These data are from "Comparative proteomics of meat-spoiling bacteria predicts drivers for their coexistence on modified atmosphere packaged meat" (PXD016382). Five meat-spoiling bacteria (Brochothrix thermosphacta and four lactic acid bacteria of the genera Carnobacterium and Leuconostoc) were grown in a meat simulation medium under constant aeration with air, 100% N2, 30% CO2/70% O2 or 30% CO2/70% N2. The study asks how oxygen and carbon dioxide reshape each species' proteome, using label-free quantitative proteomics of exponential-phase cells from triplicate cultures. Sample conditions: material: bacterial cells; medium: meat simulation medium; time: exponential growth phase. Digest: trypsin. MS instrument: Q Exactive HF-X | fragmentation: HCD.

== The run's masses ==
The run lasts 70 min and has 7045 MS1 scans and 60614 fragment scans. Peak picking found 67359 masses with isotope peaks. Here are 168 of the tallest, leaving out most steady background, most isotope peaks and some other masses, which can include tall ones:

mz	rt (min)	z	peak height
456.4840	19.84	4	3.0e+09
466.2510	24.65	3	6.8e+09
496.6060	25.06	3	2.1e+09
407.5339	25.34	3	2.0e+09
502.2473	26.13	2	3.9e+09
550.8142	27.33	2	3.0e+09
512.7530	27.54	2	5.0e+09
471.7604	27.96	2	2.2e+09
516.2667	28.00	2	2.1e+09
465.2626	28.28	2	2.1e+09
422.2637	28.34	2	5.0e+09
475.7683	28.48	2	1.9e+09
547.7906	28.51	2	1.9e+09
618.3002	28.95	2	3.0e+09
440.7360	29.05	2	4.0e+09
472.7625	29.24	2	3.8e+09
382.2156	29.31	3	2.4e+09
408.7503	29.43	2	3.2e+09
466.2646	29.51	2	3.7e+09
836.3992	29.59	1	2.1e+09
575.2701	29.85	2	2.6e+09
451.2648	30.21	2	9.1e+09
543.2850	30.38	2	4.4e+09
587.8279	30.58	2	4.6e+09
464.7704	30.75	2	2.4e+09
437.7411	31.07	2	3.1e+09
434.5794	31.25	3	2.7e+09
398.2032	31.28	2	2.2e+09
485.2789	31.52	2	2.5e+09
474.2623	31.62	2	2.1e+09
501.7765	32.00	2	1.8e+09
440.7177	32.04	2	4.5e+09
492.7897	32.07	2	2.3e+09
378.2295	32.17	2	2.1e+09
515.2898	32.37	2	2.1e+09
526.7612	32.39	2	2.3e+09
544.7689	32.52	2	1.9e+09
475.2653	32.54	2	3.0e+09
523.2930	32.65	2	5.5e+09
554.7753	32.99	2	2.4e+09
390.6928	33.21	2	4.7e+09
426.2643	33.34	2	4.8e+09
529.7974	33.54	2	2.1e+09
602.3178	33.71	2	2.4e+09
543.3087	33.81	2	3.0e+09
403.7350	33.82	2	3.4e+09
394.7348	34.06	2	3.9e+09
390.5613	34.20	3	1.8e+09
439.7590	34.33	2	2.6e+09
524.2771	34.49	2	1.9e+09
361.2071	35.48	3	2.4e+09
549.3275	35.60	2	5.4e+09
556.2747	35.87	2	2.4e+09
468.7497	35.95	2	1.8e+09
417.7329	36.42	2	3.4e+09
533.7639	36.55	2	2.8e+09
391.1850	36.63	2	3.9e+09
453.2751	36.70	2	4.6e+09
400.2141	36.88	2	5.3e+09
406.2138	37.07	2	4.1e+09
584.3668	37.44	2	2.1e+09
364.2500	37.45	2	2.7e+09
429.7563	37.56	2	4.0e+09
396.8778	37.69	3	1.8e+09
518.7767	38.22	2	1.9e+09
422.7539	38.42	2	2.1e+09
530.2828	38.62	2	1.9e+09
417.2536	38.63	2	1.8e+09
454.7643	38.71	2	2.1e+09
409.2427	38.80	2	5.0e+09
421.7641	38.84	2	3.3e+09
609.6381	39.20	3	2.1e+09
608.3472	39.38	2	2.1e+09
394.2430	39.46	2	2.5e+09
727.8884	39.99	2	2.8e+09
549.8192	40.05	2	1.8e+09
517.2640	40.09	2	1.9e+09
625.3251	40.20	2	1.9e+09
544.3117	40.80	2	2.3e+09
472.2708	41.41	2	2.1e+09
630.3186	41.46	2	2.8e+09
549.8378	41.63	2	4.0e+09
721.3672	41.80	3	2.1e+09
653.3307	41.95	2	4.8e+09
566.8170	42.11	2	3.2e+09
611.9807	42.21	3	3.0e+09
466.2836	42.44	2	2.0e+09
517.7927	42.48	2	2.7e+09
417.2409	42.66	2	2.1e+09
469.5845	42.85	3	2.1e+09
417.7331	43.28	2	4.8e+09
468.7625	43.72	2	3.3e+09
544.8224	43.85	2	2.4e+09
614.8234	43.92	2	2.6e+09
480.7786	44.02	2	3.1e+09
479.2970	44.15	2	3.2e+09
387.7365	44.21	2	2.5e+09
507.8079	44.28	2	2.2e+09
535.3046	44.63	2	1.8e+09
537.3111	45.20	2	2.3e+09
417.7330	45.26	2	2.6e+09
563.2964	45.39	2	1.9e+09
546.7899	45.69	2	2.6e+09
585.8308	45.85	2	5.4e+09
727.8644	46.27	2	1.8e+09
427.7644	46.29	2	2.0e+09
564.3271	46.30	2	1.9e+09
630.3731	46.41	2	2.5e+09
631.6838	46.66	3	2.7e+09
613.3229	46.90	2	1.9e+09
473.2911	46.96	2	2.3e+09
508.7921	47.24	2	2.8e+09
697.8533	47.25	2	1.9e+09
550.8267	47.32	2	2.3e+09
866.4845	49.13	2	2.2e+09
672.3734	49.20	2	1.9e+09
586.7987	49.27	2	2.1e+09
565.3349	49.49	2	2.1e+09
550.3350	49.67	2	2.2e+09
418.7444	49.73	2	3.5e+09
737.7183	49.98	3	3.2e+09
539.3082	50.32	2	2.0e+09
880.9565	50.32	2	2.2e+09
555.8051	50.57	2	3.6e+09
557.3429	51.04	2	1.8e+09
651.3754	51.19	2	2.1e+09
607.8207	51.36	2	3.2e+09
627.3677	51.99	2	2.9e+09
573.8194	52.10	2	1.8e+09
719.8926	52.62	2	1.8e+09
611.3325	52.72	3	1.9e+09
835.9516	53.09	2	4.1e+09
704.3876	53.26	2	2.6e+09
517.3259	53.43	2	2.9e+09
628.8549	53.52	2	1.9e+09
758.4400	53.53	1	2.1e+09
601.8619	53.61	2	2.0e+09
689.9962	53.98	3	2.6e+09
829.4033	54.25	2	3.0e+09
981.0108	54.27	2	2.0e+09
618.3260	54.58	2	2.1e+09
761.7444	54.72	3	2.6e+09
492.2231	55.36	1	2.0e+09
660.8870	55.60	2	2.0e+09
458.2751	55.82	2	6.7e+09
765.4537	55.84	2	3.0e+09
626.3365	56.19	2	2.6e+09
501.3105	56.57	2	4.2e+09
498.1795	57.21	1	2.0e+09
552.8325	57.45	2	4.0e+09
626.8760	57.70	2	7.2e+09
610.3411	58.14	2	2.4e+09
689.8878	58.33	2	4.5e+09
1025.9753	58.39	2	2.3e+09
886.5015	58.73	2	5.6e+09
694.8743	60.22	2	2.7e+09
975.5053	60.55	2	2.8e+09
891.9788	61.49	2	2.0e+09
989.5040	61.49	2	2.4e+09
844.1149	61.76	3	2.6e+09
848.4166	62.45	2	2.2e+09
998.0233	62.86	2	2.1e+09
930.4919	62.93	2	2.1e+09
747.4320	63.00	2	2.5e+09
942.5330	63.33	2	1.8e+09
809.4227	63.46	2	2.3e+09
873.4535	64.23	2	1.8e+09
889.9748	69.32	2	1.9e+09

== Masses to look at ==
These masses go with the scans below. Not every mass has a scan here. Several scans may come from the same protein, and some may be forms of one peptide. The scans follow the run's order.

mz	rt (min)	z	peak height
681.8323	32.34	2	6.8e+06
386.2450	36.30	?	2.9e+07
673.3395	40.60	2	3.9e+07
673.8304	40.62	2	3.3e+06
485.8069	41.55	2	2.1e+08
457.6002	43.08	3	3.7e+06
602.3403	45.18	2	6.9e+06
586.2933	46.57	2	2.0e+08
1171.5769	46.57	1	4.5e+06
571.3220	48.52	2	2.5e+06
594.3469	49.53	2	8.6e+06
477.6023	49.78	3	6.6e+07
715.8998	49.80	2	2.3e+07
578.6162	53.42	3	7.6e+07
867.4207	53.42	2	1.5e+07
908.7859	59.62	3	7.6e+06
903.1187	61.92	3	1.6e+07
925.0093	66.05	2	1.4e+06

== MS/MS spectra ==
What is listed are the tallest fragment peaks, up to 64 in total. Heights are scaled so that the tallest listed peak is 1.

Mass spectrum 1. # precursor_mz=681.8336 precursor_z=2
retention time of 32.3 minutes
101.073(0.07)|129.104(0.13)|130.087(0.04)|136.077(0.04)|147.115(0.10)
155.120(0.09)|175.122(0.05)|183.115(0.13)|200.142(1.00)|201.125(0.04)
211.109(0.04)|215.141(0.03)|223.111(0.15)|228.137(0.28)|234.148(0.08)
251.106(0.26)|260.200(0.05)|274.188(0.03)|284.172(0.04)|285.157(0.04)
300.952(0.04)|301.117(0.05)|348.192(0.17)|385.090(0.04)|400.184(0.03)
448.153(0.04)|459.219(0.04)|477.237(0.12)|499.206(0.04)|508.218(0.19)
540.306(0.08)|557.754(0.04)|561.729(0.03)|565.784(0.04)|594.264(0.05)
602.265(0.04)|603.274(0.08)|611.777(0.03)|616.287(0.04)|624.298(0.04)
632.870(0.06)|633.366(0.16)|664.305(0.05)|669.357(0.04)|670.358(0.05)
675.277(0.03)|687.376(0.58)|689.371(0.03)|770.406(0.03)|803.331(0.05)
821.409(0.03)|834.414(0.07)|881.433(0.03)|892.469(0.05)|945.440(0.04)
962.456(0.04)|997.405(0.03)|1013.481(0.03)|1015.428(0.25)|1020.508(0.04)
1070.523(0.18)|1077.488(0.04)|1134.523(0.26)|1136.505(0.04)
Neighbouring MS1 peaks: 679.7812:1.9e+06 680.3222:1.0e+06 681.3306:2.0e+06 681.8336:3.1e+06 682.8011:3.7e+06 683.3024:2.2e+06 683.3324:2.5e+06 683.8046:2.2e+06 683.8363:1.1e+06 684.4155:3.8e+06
Leading candidate: NLGDQM[+15.9949]PLENSK with an M+1 precursor
Conf.: 99%
From: Aldo/keto reductase (KIJ12_08035, A0A9Q3XTG4)
What each peak is:
y1 147.115
y2 234.148
y3 348.192
y4 477.237
y6 687.376
y7 834.414
y9 1077.488
y10 1134.523
b2 228.137
b3 285.157
b4 400.184
b6 675.277
y1-18 129.104
y1-17 130.087
y4-18 459.219
y6-18 669.357
y6-17 670.358
y8-17 945.440
y10-64 1070.523
b2-17 211.109
a2 200.142
GDQ internal 301.117
GDQM[+15.9949] internal 448.153
immonium Q 101.073

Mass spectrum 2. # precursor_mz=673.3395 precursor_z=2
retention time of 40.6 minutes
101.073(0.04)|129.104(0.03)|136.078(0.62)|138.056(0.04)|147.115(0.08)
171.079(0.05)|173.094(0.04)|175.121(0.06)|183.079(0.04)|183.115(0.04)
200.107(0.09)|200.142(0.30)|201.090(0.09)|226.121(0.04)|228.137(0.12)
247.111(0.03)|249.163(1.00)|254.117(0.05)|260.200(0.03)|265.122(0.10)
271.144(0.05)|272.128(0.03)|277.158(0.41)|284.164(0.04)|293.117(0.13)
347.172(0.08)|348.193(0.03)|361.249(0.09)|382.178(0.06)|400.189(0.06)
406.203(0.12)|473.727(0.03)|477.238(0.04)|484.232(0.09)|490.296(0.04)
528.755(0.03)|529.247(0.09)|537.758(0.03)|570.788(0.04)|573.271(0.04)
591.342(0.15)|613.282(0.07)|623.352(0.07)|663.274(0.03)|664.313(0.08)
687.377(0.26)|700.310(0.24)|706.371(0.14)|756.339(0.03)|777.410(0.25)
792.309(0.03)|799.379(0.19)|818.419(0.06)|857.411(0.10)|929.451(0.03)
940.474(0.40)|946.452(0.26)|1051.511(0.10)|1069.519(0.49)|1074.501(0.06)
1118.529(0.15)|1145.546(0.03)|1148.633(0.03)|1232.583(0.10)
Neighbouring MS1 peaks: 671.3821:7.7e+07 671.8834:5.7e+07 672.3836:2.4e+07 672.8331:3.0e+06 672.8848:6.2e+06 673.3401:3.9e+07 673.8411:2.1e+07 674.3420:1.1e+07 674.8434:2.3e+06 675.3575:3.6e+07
Leading candidate: NLGDQMPLENSK
Conf.: 90%
From: Aldo/keto reductase (KIJ12_08035, A0A9Q3XTG4)
What each peak is:
y1 147.115
y3 348.193
y4 477.238
y6 687.377
y7 818.419
y10 1118.529
b2 228.137
b4 400.189
b7 756.339
y1-18 129.104
y8-17 929.451
b4-18 382.178
a2 200.142
immonium Q 101.073

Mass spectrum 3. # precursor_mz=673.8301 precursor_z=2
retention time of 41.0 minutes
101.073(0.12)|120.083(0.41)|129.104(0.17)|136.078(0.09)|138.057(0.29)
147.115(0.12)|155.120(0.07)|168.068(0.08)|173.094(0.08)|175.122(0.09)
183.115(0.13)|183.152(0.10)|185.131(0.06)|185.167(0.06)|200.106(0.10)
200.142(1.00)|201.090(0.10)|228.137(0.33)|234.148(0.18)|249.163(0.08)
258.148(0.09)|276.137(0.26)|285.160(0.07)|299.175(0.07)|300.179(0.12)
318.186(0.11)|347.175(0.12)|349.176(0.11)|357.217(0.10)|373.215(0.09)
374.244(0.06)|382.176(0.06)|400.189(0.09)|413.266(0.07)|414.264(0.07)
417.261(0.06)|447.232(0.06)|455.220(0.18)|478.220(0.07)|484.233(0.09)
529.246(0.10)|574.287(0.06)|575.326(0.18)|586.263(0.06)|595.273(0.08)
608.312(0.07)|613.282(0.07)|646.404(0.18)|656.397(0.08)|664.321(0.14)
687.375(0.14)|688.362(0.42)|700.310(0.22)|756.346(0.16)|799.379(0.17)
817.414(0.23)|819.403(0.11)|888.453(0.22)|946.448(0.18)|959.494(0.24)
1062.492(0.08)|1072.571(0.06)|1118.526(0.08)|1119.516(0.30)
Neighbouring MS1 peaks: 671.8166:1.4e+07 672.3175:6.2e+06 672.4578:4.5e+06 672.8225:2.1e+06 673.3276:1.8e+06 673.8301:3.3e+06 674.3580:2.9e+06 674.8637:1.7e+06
Compared with scan 2, the neutral mass is about 0.98 Da heavier. Recurring here: scan 2's b2, b4, b7 and y1. Moved by the same mass: that scan's y3 to 349.176, y4 to 478.220, y6 to 688.362, y7 to 819.403, y10 to 1119.516.
Leading candidate: NLGDQMPLEN[+0.9840]SK
Conf.: 99%
From: Aldo/keto reductase (KIJ12_08035, A0A9Q3XTG4)
What each peak is:
y1 147.115
y2 234.148
y3 349.176
y4 478.220
y6 688.362
y7 819.403
y9 1062.492
y10 1119.516
b2 228.137
b3 285.160
b4 400.189
b7 756.346
y1-18 129.104
b4-18 382.176
a2 200.142
PLEN[+0.9840] internal 455.220
immonium Q 101.073

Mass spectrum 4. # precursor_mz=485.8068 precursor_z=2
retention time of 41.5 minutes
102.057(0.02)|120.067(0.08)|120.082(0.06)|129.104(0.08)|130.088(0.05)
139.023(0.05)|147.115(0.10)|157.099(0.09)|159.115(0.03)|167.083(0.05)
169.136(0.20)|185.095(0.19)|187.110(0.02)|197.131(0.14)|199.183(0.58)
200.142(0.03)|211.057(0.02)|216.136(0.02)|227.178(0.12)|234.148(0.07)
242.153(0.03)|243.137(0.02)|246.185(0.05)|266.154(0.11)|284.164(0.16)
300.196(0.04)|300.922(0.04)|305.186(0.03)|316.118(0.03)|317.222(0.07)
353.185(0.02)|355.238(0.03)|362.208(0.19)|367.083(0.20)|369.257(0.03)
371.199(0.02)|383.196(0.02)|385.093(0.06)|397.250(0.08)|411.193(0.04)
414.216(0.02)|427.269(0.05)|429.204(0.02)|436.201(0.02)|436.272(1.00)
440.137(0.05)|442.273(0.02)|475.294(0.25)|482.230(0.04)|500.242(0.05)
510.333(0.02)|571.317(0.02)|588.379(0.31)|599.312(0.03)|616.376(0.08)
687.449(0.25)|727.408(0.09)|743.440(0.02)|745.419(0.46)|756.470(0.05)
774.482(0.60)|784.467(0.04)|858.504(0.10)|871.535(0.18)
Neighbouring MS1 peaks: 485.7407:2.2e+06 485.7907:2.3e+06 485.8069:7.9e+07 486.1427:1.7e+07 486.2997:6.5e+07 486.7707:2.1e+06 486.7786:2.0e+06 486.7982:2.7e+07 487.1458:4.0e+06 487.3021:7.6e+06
Leading candidate: VPSVIIGASK
Conf.: 99%
From: Aldo/keto reductase (KIJ12_08035, A0A9Q3XTG4)
What each peak is:
y1 147.115
y2 234.148
y3 305.186
y4 362.208
y5 475.294
y6 588.379
y7 687.449
y8 774.482
y9 871.535
y9^2 436.272
b2 197.131
b3 284.164
y1-18 129.104
y1-17 130.088
y2-18 216.136
y8-18 756.470
y9-18^2 427.269
b3-18 266.154
a2 169.136
PS-28 internal 157.099
SV-28 internal 159.115
PS-18 internal 167.083
PS internal 185.095
SV internal 187.110
II-28 internal 199.183
II internal 227.178
IGA internal 242.153
SVI internal 300.196
IIGA internal 355.238
PSVI internal 397.250
PSVII internal 510.333

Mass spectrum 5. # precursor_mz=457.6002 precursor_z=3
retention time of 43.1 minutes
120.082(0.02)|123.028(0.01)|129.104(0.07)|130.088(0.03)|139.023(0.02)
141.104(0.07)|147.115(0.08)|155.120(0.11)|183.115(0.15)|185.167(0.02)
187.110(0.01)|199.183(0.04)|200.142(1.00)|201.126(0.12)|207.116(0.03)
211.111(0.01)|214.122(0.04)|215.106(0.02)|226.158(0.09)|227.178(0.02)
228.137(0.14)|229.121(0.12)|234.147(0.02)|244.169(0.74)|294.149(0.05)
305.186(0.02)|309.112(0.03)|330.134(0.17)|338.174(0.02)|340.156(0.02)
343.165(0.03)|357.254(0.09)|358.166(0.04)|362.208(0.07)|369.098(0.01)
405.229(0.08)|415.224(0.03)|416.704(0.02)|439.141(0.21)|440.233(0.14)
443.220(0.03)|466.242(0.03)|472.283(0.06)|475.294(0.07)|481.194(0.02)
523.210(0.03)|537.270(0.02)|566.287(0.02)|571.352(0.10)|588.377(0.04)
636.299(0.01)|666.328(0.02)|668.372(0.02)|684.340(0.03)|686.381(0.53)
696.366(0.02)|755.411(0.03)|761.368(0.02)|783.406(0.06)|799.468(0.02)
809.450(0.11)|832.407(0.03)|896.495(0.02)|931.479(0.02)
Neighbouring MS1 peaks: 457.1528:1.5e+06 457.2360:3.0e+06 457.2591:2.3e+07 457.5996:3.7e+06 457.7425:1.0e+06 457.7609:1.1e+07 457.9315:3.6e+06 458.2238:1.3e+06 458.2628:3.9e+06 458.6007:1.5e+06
Relative to scan 4, this peptide measures about 400.18 Da heavier. Shared peaks include scan 4's y1, y2, y3, y4, y5 and y6. Shifted by that mass: that scan's b3 to 684.340 (b6 here).
Leading candidate: DERVPSVIIGASK
Conf.: 90%
From: Aldo/keto reductase (KIJ12_08035, A0A9Q3XTG4)
What each peak is:
y1 147.115
y2 234.147
y3 305.186
y4 362.208
y5 475.294
y6 588.377
b6 684.340
b7 783.406
b8 896.495
y1-18 129.104
y1-17 130.088
y6-17 571.352
b6-18 666.328
a7 755.411
Apparently also in the isolation window: VNLIVASHGDFAK (3+, m/z 457.59): b2 214.122, y5 537.270, y7 761.368, y8 832.407, y9 931.479

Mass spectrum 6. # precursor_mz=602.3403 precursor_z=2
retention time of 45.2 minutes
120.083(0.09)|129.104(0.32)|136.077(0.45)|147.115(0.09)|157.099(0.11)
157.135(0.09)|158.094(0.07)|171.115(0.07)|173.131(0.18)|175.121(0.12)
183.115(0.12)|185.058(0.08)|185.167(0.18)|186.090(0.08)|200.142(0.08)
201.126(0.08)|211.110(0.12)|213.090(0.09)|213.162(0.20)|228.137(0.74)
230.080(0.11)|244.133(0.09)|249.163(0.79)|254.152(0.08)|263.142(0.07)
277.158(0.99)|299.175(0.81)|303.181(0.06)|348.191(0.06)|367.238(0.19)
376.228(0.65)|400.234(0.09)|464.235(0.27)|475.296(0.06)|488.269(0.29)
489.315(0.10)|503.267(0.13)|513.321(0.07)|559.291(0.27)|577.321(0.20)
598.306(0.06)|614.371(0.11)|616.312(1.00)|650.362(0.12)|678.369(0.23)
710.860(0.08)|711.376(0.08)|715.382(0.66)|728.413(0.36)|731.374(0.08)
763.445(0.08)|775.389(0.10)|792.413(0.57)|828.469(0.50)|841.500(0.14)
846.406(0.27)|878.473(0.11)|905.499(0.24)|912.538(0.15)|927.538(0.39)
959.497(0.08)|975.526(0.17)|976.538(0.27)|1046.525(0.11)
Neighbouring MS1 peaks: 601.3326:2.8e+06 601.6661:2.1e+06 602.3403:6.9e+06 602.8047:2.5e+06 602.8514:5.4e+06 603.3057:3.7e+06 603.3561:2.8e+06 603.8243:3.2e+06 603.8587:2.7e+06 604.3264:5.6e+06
Leading candidate: LNALNTIAM[+15.9949]AR
Conf.: 99%
From: Aldo/keto reductase (KIJ12_08035, A0A9Q3XTG4)
What each peak is:
y1 175.121
y4 464.235
y5 577.321
y6 678.369
y7 792.413
y8 905.499
y9 976.538
b2 228.137
b3 299.175
y1-17 158.094
y4-64 400.234
y5-64 513.321
y6-64 614.371
y7-64 728.413
y7-17 775.389
y8-64 841.500
y9-64 912.538
b2-17 211.110
a2 200.142
Apparently also in the isolation window: DNPDLFEVQK (2+, m/z 602.80): y1 147.115, b2 230.080, y5 650.362, y6 763.445, y7 878.473, y8 975.526

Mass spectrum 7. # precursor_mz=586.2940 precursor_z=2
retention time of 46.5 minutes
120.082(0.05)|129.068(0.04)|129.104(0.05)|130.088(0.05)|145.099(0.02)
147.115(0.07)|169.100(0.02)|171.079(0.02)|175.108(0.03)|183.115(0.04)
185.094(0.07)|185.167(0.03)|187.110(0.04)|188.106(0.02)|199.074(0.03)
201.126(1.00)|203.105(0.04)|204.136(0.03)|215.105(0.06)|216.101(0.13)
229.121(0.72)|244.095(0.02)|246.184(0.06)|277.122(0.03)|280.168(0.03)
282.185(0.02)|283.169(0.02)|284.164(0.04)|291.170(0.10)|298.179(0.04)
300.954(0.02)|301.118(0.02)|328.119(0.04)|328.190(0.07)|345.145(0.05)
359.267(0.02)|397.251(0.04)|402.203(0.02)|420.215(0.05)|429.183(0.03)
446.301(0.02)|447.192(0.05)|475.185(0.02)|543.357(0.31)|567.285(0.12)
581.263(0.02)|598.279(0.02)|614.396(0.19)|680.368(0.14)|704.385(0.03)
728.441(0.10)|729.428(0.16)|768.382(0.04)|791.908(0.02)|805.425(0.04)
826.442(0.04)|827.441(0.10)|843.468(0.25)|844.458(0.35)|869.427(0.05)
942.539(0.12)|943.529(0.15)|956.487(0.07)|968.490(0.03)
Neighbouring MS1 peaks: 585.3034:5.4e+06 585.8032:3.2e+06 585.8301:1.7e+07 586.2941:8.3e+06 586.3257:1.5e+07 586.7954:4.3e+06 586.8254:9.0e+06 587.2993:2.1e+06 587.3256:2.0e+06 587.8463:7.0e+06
Leading candidate: TNEFLFESGK
Conf.: 99%
From: Aldo/keto reductase (KIJ12_08035, A0A9Q3XTG4)
What each peak is:
y1 147.115
y2 204.136
y3 291.170
y4 420.215
y5 567.285
y6 680.368
y7 827.441
y8 956.487
b2 216.101
b3 345.145
y1-18 129.104
y1-17 130.088
y2-17 187.110
y4-18 402.203
b2-17 199.074
b3-17 328.119
b4-17 475.185
a2 188.106
immonium F 120.082
Apparently also in the isolation window: DLVDNAPSIVK (2+, m/z 585.83): b2 229.121, y2 246.184, b3 328.190, y3 359.267, y4 446.301, y5 543.357, y6 614.396, y7 728.441, y8 843.468, y9 942.539

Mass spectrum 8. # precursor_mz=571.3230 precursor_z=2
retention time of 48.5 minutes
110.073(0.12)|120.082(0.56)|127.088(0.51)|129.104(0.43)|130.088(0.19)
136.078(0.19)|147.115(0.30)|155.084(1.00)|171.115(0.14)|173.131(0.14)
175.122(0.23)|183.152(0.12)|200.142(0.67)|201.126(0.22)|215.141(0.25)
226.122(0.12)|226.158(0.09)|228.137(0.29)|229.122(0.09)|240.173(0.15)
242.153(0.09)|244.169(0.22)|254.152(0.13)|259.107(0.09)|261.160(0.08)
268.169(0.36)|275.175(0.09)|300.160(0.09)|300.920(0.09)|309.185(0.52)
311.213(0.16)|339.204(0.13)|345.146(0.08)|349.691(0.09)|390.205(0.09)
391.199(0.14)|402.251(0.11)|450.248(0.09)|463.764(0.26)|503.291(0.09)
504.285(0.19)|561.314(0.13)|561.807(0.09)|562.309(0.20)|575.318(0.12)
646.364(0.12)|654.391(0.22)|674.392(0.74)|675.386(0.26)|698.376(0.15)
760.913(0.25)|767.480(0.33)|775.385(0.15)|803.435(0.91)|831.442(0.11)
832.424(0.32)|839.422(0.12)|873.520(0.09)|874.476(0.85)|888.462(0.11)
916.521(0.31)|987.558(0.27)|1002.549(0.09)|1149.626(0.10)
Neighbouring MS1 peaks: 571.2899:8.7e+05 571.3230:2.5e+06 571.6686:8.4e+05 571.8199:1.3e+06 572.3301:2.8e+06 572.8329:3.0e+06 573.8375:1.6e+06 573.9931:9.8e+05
Leading candidate: GPLAEGLLTDR
Conf.: 99%
From: Aldo/keto reductase (KIJ12_08035, A0A9Q3XTG4)
What each peak is:
y1 175.122
y3 391.199
y4 504.285
y5^2 309.185
y6 674.392
y7 803.435
y8 874.476
y9 987.558
b2 155.084
b3 268.169
b4 339.204
a2 127.088
a3 240.173
a4 311.213
EGL internal 300.160

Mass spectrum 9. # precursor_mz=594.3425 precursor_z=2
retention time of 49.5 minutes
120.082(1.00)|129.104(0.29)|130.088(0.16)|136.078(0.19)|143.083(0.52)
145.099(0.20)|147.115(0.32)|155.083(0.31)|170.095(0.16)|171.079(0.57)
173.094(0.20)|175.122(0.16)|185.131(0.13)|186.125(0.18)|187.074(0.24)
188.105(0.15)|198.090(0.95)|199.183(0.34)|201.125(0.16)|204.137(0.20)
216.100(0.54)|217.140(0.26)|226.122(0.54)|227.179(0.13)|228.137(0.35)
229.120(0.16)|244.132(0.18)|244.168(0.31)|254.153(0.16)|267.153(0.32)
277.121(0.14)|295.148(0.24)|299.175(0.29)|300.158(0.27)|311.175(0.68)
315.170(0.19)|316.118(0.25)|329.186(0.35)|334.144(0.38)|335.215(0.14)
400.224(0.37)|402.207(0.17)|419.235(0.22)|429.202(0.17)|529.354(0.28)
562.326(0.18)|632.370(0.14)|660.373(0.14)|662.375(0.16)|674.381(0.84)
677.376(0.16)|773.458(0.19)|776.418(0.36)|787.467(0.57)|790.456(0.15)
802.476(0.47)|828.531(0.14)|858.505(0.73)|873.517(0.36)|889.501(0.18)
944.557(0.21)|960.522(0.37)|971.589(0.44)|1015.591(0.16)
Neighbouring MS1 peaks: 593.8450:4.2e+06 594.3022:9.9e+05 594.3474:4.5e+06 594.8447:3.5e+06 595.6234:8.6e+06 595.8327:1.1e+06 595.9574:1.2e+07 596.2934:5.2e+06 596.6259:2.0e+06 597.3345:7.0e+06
Against scan 6, the neutral mass is about 16.00 Da lighter. Recurring here: that scan's b2, b3 and y1. Moved by the same mass: that scan's y6 to 662.375, y7 to 776.418, y8 to 889.501.
Leading candidate: LNALNTIAMAR
Conf.: 90%
From: Aldo/keto reductase (KIJ12_08035, A0A9Q3XTG4)
What each peak is:
y1 175.122
y6 662.375
y7 776.418
y8 889.501
b2 228.137
b3 299.175

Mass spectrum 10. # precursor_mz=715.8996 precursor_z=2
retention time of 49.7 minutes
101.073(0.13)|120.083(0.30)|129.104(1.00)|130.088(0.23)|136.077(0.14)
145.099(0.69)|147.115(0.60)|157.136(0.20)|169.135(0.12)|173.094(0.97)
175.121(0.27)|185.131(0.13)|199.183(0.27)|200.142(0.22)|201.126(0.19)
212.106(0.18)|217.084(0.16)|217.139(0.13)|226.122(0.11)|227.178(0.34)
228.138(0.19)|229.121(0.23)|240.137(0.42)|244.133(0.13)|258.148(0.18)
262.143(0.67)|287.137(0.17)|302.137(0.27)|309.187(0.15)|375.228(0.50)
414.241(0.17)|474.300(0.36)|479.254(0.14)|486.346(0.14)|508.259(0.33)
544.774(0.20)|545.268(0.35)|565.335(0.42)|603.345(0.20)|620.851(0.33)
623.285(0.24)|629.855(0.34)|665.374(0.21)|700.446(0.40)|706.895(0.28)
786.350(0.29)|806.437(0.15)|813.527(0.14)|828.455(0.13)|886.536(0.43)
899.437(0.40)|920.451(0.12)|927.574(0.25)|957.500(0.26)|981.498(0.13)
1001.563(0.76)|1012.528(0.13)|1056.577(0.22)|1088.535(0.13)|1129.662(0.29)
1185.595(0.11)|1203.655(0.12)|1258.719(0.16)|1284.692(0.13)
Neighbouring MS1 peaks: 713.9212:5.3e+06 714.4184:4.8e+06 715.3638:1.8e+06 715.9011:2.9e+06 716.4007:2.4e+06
Leading candidate: TAEKDGLLEVLDK
Conf.: 99%
From: Aldo/keto reductase (KIJ12_08035, A0A9Q3XTG4)
What each peak is:
y1 147.115
y2 262.143
y3 375.228
y4 474.300
y5 603.345
y8 886.536
y9 1001.563
y10 1129.662
y10^2 565.335
y11^2 629.855
y12^2 665.374
b2 173.094
b3 302.137
b5 545.268
b8 828.455
b9 957.500
b9^2 479.254
b10 1056.577
b12 1284.692
y1-18 129.104
y1-17 130.088
y2-18 244.133
y11-18^2 620.851
a2 145.099
precursor-18^2 706.895
LL-28 internal 199.183
EV-28 internal 201.126
LL internal 227.178
EV internal 229.121
EK-18 internal 240.137
EK internal 258.148
KDGL internal 414.241

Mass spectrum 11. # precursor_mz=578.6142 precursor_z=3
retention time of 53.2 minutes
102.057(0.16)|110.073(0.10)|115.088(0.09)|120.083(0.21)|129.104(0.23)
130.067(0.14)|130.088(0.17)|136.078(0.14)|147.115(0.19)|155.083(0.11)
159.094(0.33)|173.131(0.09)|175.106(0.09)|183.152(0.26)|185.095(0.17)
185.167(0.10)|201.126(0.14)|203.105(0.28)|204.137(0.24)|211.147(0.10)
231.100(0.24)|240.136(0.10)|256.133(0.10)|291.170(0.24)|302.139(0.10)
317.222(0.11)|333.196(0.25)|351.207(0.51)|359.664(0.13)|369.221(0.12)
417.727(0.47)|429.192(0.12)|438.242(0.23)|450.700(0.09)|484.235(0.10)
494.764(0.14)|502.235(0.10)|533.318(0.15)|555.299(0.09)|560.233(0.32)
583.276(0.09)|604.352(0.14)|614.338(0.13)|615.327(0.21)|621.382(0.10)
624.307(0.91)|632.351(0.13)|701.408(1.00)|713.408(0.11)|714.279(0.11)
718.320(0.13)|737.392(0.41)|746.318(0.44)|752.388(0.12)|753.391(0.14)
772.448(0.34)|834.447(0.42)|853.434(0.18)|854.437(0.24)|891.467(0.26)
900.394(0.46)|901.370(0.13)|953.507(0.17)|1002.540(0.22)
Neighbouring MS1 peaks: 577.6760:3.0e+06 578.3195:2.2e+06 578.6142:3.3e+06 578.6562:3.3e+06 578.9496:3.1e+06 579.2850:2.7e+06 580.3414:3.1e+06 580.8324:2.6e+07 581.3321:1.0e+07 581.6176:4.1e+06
Leading candidate: AGYHMWPGPLGEFSGK
Conf.: 99%
From: Aldo/keto reductase (KIJ12_08035, A0A9Q3XTG4)
What each peak is:
y1 147.115
y2 204.137
y3 291.170
y4 438.242
y6 624.307
y7 737.392
y8 834.447
y8^2 417.727
y9 891.467
y10^2 494.764
b4 429.192
b5 560.233
b6 746.318
b8 900.394
b8^2 450.700
y1-18 129.104
y1-17 130.088
a6 718.320
PG internal 155.083
PL-28 internal 183.152
PL internal 211.147
immonium E 102.057
immonium H 110.073
immonium F 120.083
immonium Y 136.078
immonium W 159.094

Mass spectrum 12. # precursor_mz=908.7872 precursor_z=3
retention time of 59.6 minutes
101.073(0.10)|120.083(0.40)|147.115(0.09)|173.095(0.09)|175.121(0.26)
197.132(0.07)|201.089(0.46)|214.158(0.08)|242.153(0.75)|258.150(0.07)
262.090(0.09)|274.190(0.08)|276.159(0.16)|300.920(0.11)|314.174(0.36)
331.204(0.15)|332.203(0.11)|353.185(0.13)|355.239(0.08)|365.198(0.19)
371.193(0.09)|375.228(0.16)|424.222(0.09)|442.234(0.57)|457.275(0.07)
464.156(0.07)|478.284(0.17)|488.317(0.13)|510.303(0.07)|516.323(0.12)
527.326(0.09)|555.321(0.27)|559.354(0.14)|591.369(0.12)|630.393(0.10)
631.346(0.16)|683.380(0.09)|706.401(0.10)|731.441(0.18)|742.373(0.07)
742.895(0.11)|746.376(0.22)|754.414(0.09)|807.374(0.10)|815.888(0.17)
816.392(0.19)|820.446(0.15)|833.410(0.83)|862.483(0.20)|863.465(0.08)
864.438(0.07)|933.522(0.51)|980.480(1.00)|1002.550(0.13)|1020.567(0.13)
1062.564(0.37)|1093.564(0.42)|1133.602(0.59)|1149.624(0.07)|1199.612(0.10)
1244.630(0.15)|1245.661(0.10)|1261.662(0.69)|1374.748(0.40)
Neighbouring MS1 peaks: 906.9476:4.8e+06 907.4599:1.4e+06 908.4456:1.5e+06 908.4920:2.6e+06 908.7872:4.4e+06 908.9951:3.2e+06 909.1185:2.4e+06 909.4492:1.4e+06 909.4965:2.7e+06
Leading candidate: INHLLDNLSFSDNM[+15.9949]LFSDDELVR with an M+1 precursor
Conf.: 99%
From: Aldo/keto reductase (KIJ12_08035, A0A9Q3XTG4)
What each peak is:
y1 175.121
y2 274.190
y4 516.323
y5 631.346
y6 746.376
y7 833.410
y8 980.480
y9 1093.564
b3 365.198
b4 478.284
b5 591.369
b6 706.401
b7 820.446
b8 933.522
b9 1020.567
b13^2 742.373
b14^2 815.888
y7-17 816.392
b9-18 1002.550
b10-18 1149.624
b14-17^2 807.374
immonium F 120.083

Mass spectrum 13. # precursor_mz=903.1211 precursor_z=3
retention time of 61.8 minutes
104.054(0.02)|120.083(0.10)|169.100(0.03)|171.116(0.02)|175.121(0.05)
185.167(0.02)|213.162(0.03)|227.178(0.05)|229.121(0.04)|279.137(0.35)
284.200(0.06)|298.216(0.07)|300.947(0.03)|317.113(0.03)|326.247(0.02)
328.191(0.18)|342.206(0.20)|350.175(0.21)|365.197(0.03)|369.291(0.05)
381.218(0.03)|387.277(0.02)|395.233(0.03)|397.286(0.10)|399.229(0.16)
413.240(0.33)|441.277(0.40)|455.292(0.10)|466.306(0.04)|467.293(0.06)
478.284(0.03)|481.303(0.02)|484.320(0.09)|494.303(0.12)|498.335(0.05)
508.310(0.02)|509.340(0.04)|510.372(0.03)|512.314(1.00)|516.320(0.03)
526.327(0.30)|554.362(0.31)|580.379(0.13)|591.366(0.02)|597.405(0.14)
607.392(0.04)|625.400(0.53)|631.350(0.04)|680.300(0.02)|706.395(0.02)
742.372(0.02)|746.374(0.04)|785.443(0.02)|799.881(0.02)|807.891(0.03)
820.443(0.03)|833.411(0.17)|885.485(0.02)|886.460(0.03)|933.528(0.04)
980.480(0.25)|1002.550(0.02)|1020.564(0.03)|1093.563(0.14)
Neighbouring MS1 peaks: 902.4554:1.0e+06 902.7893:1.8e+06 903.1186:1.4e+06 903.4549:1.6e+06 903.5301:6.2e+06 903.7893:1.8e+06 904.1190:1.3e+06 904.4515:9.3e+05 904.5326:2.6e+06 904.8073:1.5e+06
Leading candidate: INHLLDNLSFSDNMLFSDDELVR
Conf.: 99%
From: Aldo/keto reductase (KIJ12_08035, A0A9Q3XTG4)
What each peak is:
y1 175.121
y3 387.277
y4 516.320
y5 631.350
y6 746.374
y7 833.411
y8 980.480
y9 1093.563
b3 365.197
b4 478.284
b5 591.366
b6 706.395
b7 820.443
b8 933.528
b9 1020.564
b13^2 742.372
b14^2 807.891
b9-18 1002.550
immonium M 104.054
immonium F 120.083

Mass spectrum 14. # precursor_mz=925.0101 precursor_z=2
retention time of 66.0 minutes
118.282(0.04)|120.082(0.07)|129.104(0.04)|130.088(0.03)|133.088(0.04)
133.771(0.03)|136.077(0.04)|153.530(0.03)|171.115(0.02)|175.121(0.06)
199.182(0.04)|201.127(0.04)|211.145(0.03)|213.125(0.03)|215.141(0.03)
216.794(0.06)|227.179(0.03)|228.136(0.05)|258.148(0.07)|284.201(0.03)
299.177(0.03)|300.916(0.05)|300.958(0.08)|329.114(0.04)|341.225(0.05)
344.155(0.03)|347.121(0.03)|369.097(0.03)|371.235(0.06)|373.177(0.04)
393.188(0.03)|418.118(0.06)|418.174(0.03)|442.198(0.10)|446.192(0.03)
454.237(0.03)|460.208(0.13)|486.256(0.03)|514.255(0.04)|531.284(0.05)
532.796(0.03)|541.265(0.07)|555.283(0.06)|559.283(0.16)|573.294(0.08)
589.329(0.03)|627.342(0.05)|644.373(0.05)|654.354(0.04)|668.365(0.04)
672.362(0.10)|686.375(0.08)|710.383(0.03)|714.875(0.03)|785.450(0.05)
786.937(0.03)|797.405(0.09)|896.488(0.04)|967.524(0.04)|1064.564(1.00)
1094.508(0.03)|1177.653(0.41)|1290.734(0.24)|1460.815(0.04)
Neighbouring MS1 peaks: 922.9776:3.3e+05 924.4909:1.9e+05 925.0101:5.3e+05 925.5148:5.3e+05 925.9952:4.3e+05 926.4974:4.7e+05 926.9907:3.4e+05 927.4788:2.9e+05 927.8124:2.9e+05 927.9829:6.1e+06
Leading candidate: VSDSGLILPAVSFGLW[+31.9898]R
Conf.: 90%
From: Aldo/keto reductase (KIJ12_08035, A0A9Q3XTG4)
What each peak is:
y1 175.121
y2 393.188
y6 797.405
y8 967.524
y9 1064.564
y10 1177.653
y10^2 589.329
y11 1290.734
b5 446.192
b6 559.283
b7 672.362
b8 785.450
b6-18 541.265
b7-18 654.354
a6 531.284
a7 644.373
GL internal 171.115
LI-28 internal 199.182
LP internal 211.145
LI internal 227.179
SGL internal 258.148
GLI internal 284.201
SDSG internal 347.121
SGLI internal 371.235
DSGL internal 373.177
immonium F 120.082

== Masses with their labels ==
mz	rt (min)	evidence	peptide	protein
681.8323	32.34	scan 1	NLGDQM[+15.9949]PLENSK with an M+1 precursor	Aldo/keto reductase (A0A9Q3XTG4)
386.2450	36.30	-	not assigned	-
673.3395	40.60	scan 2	NLGDQMPLENSK	Aldo/keto reductase (A0A9Q3XTG4)
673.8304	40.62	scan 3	NLGDQMPLEN[+0.9840]SK	Aldo/keto reductase (A0A9Q3XTG4)
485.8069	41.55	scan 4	VPSVIIGASK	Aldo/keto reductase (A0A9Q3XTG4)
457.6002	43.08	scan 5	DERVPSVIIGASK	Aldo/keto reductase (A0A9Q3XTG4)
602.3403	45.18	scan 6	LNALNTIAM[+15.9949]AR	Aldo/keto reductase (A0A9Q3XTG4)
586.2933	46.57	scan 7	TNEFLFESGK	Aldo/keto reductase (A0A9Q3XTG4)
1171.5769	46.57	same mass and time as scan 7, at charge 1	TNEFLFESGK	Aldo/keto reductase (A0A9Q3XTG4)
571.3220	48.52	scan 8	GPLAEGLLTDR	Aldo/keto reductase (A0A9Q3XTG4)
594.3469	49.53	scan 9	LNALNTIAMAR	Aldo/keto reductase (A0A9Q3XTG4)
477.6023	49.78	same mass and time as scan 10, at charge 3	TAEKDGLLEVLDK	Aldo/keto reductase (A0A9Q3XTG4)
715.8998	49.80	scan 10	TAEKDGLLEVLDK	Aldo/keto reductase (A0A9Q3XTG4)
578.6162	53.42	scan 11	AGYHMWPGPLGEFSGK	Aldo/keto reductase (A0A9Q3XTG4)
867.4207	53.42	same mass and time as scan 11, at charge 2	AGYHMWPGPLGEFSGK	Aldo/keto reductase (A0A9Q3XTG4)
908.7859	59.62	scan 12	INHLLDNLSFSDNM[+15.9949]LFSDDELVR with an M+1 precursor	Aldo/keto reductase (A0A9Q3XTG4)
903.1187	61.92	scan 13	INHLLDNLSFSDNMLFSDDELVR	Aldo/keto reductase (A0A9Q3XTG4)
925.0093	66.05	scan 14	VSDSGLILPAVSFGLW[+31.9898]R	Aldo/keto reductase (A0A9Q3XTG4)

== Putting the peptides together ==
- Scans 1, 2, 3, 4, 5, 6, 7, 8, 9, 10, 11, 12, 13 and 14: 10 peptides of Aldo/keto reductase (KIJ12_08035, A0A9Q3XTG4). These scans cover residues 18-46, 98-113, 202-214, 223-233, 247-256, 263-273 and 288-323 of its 330 residues.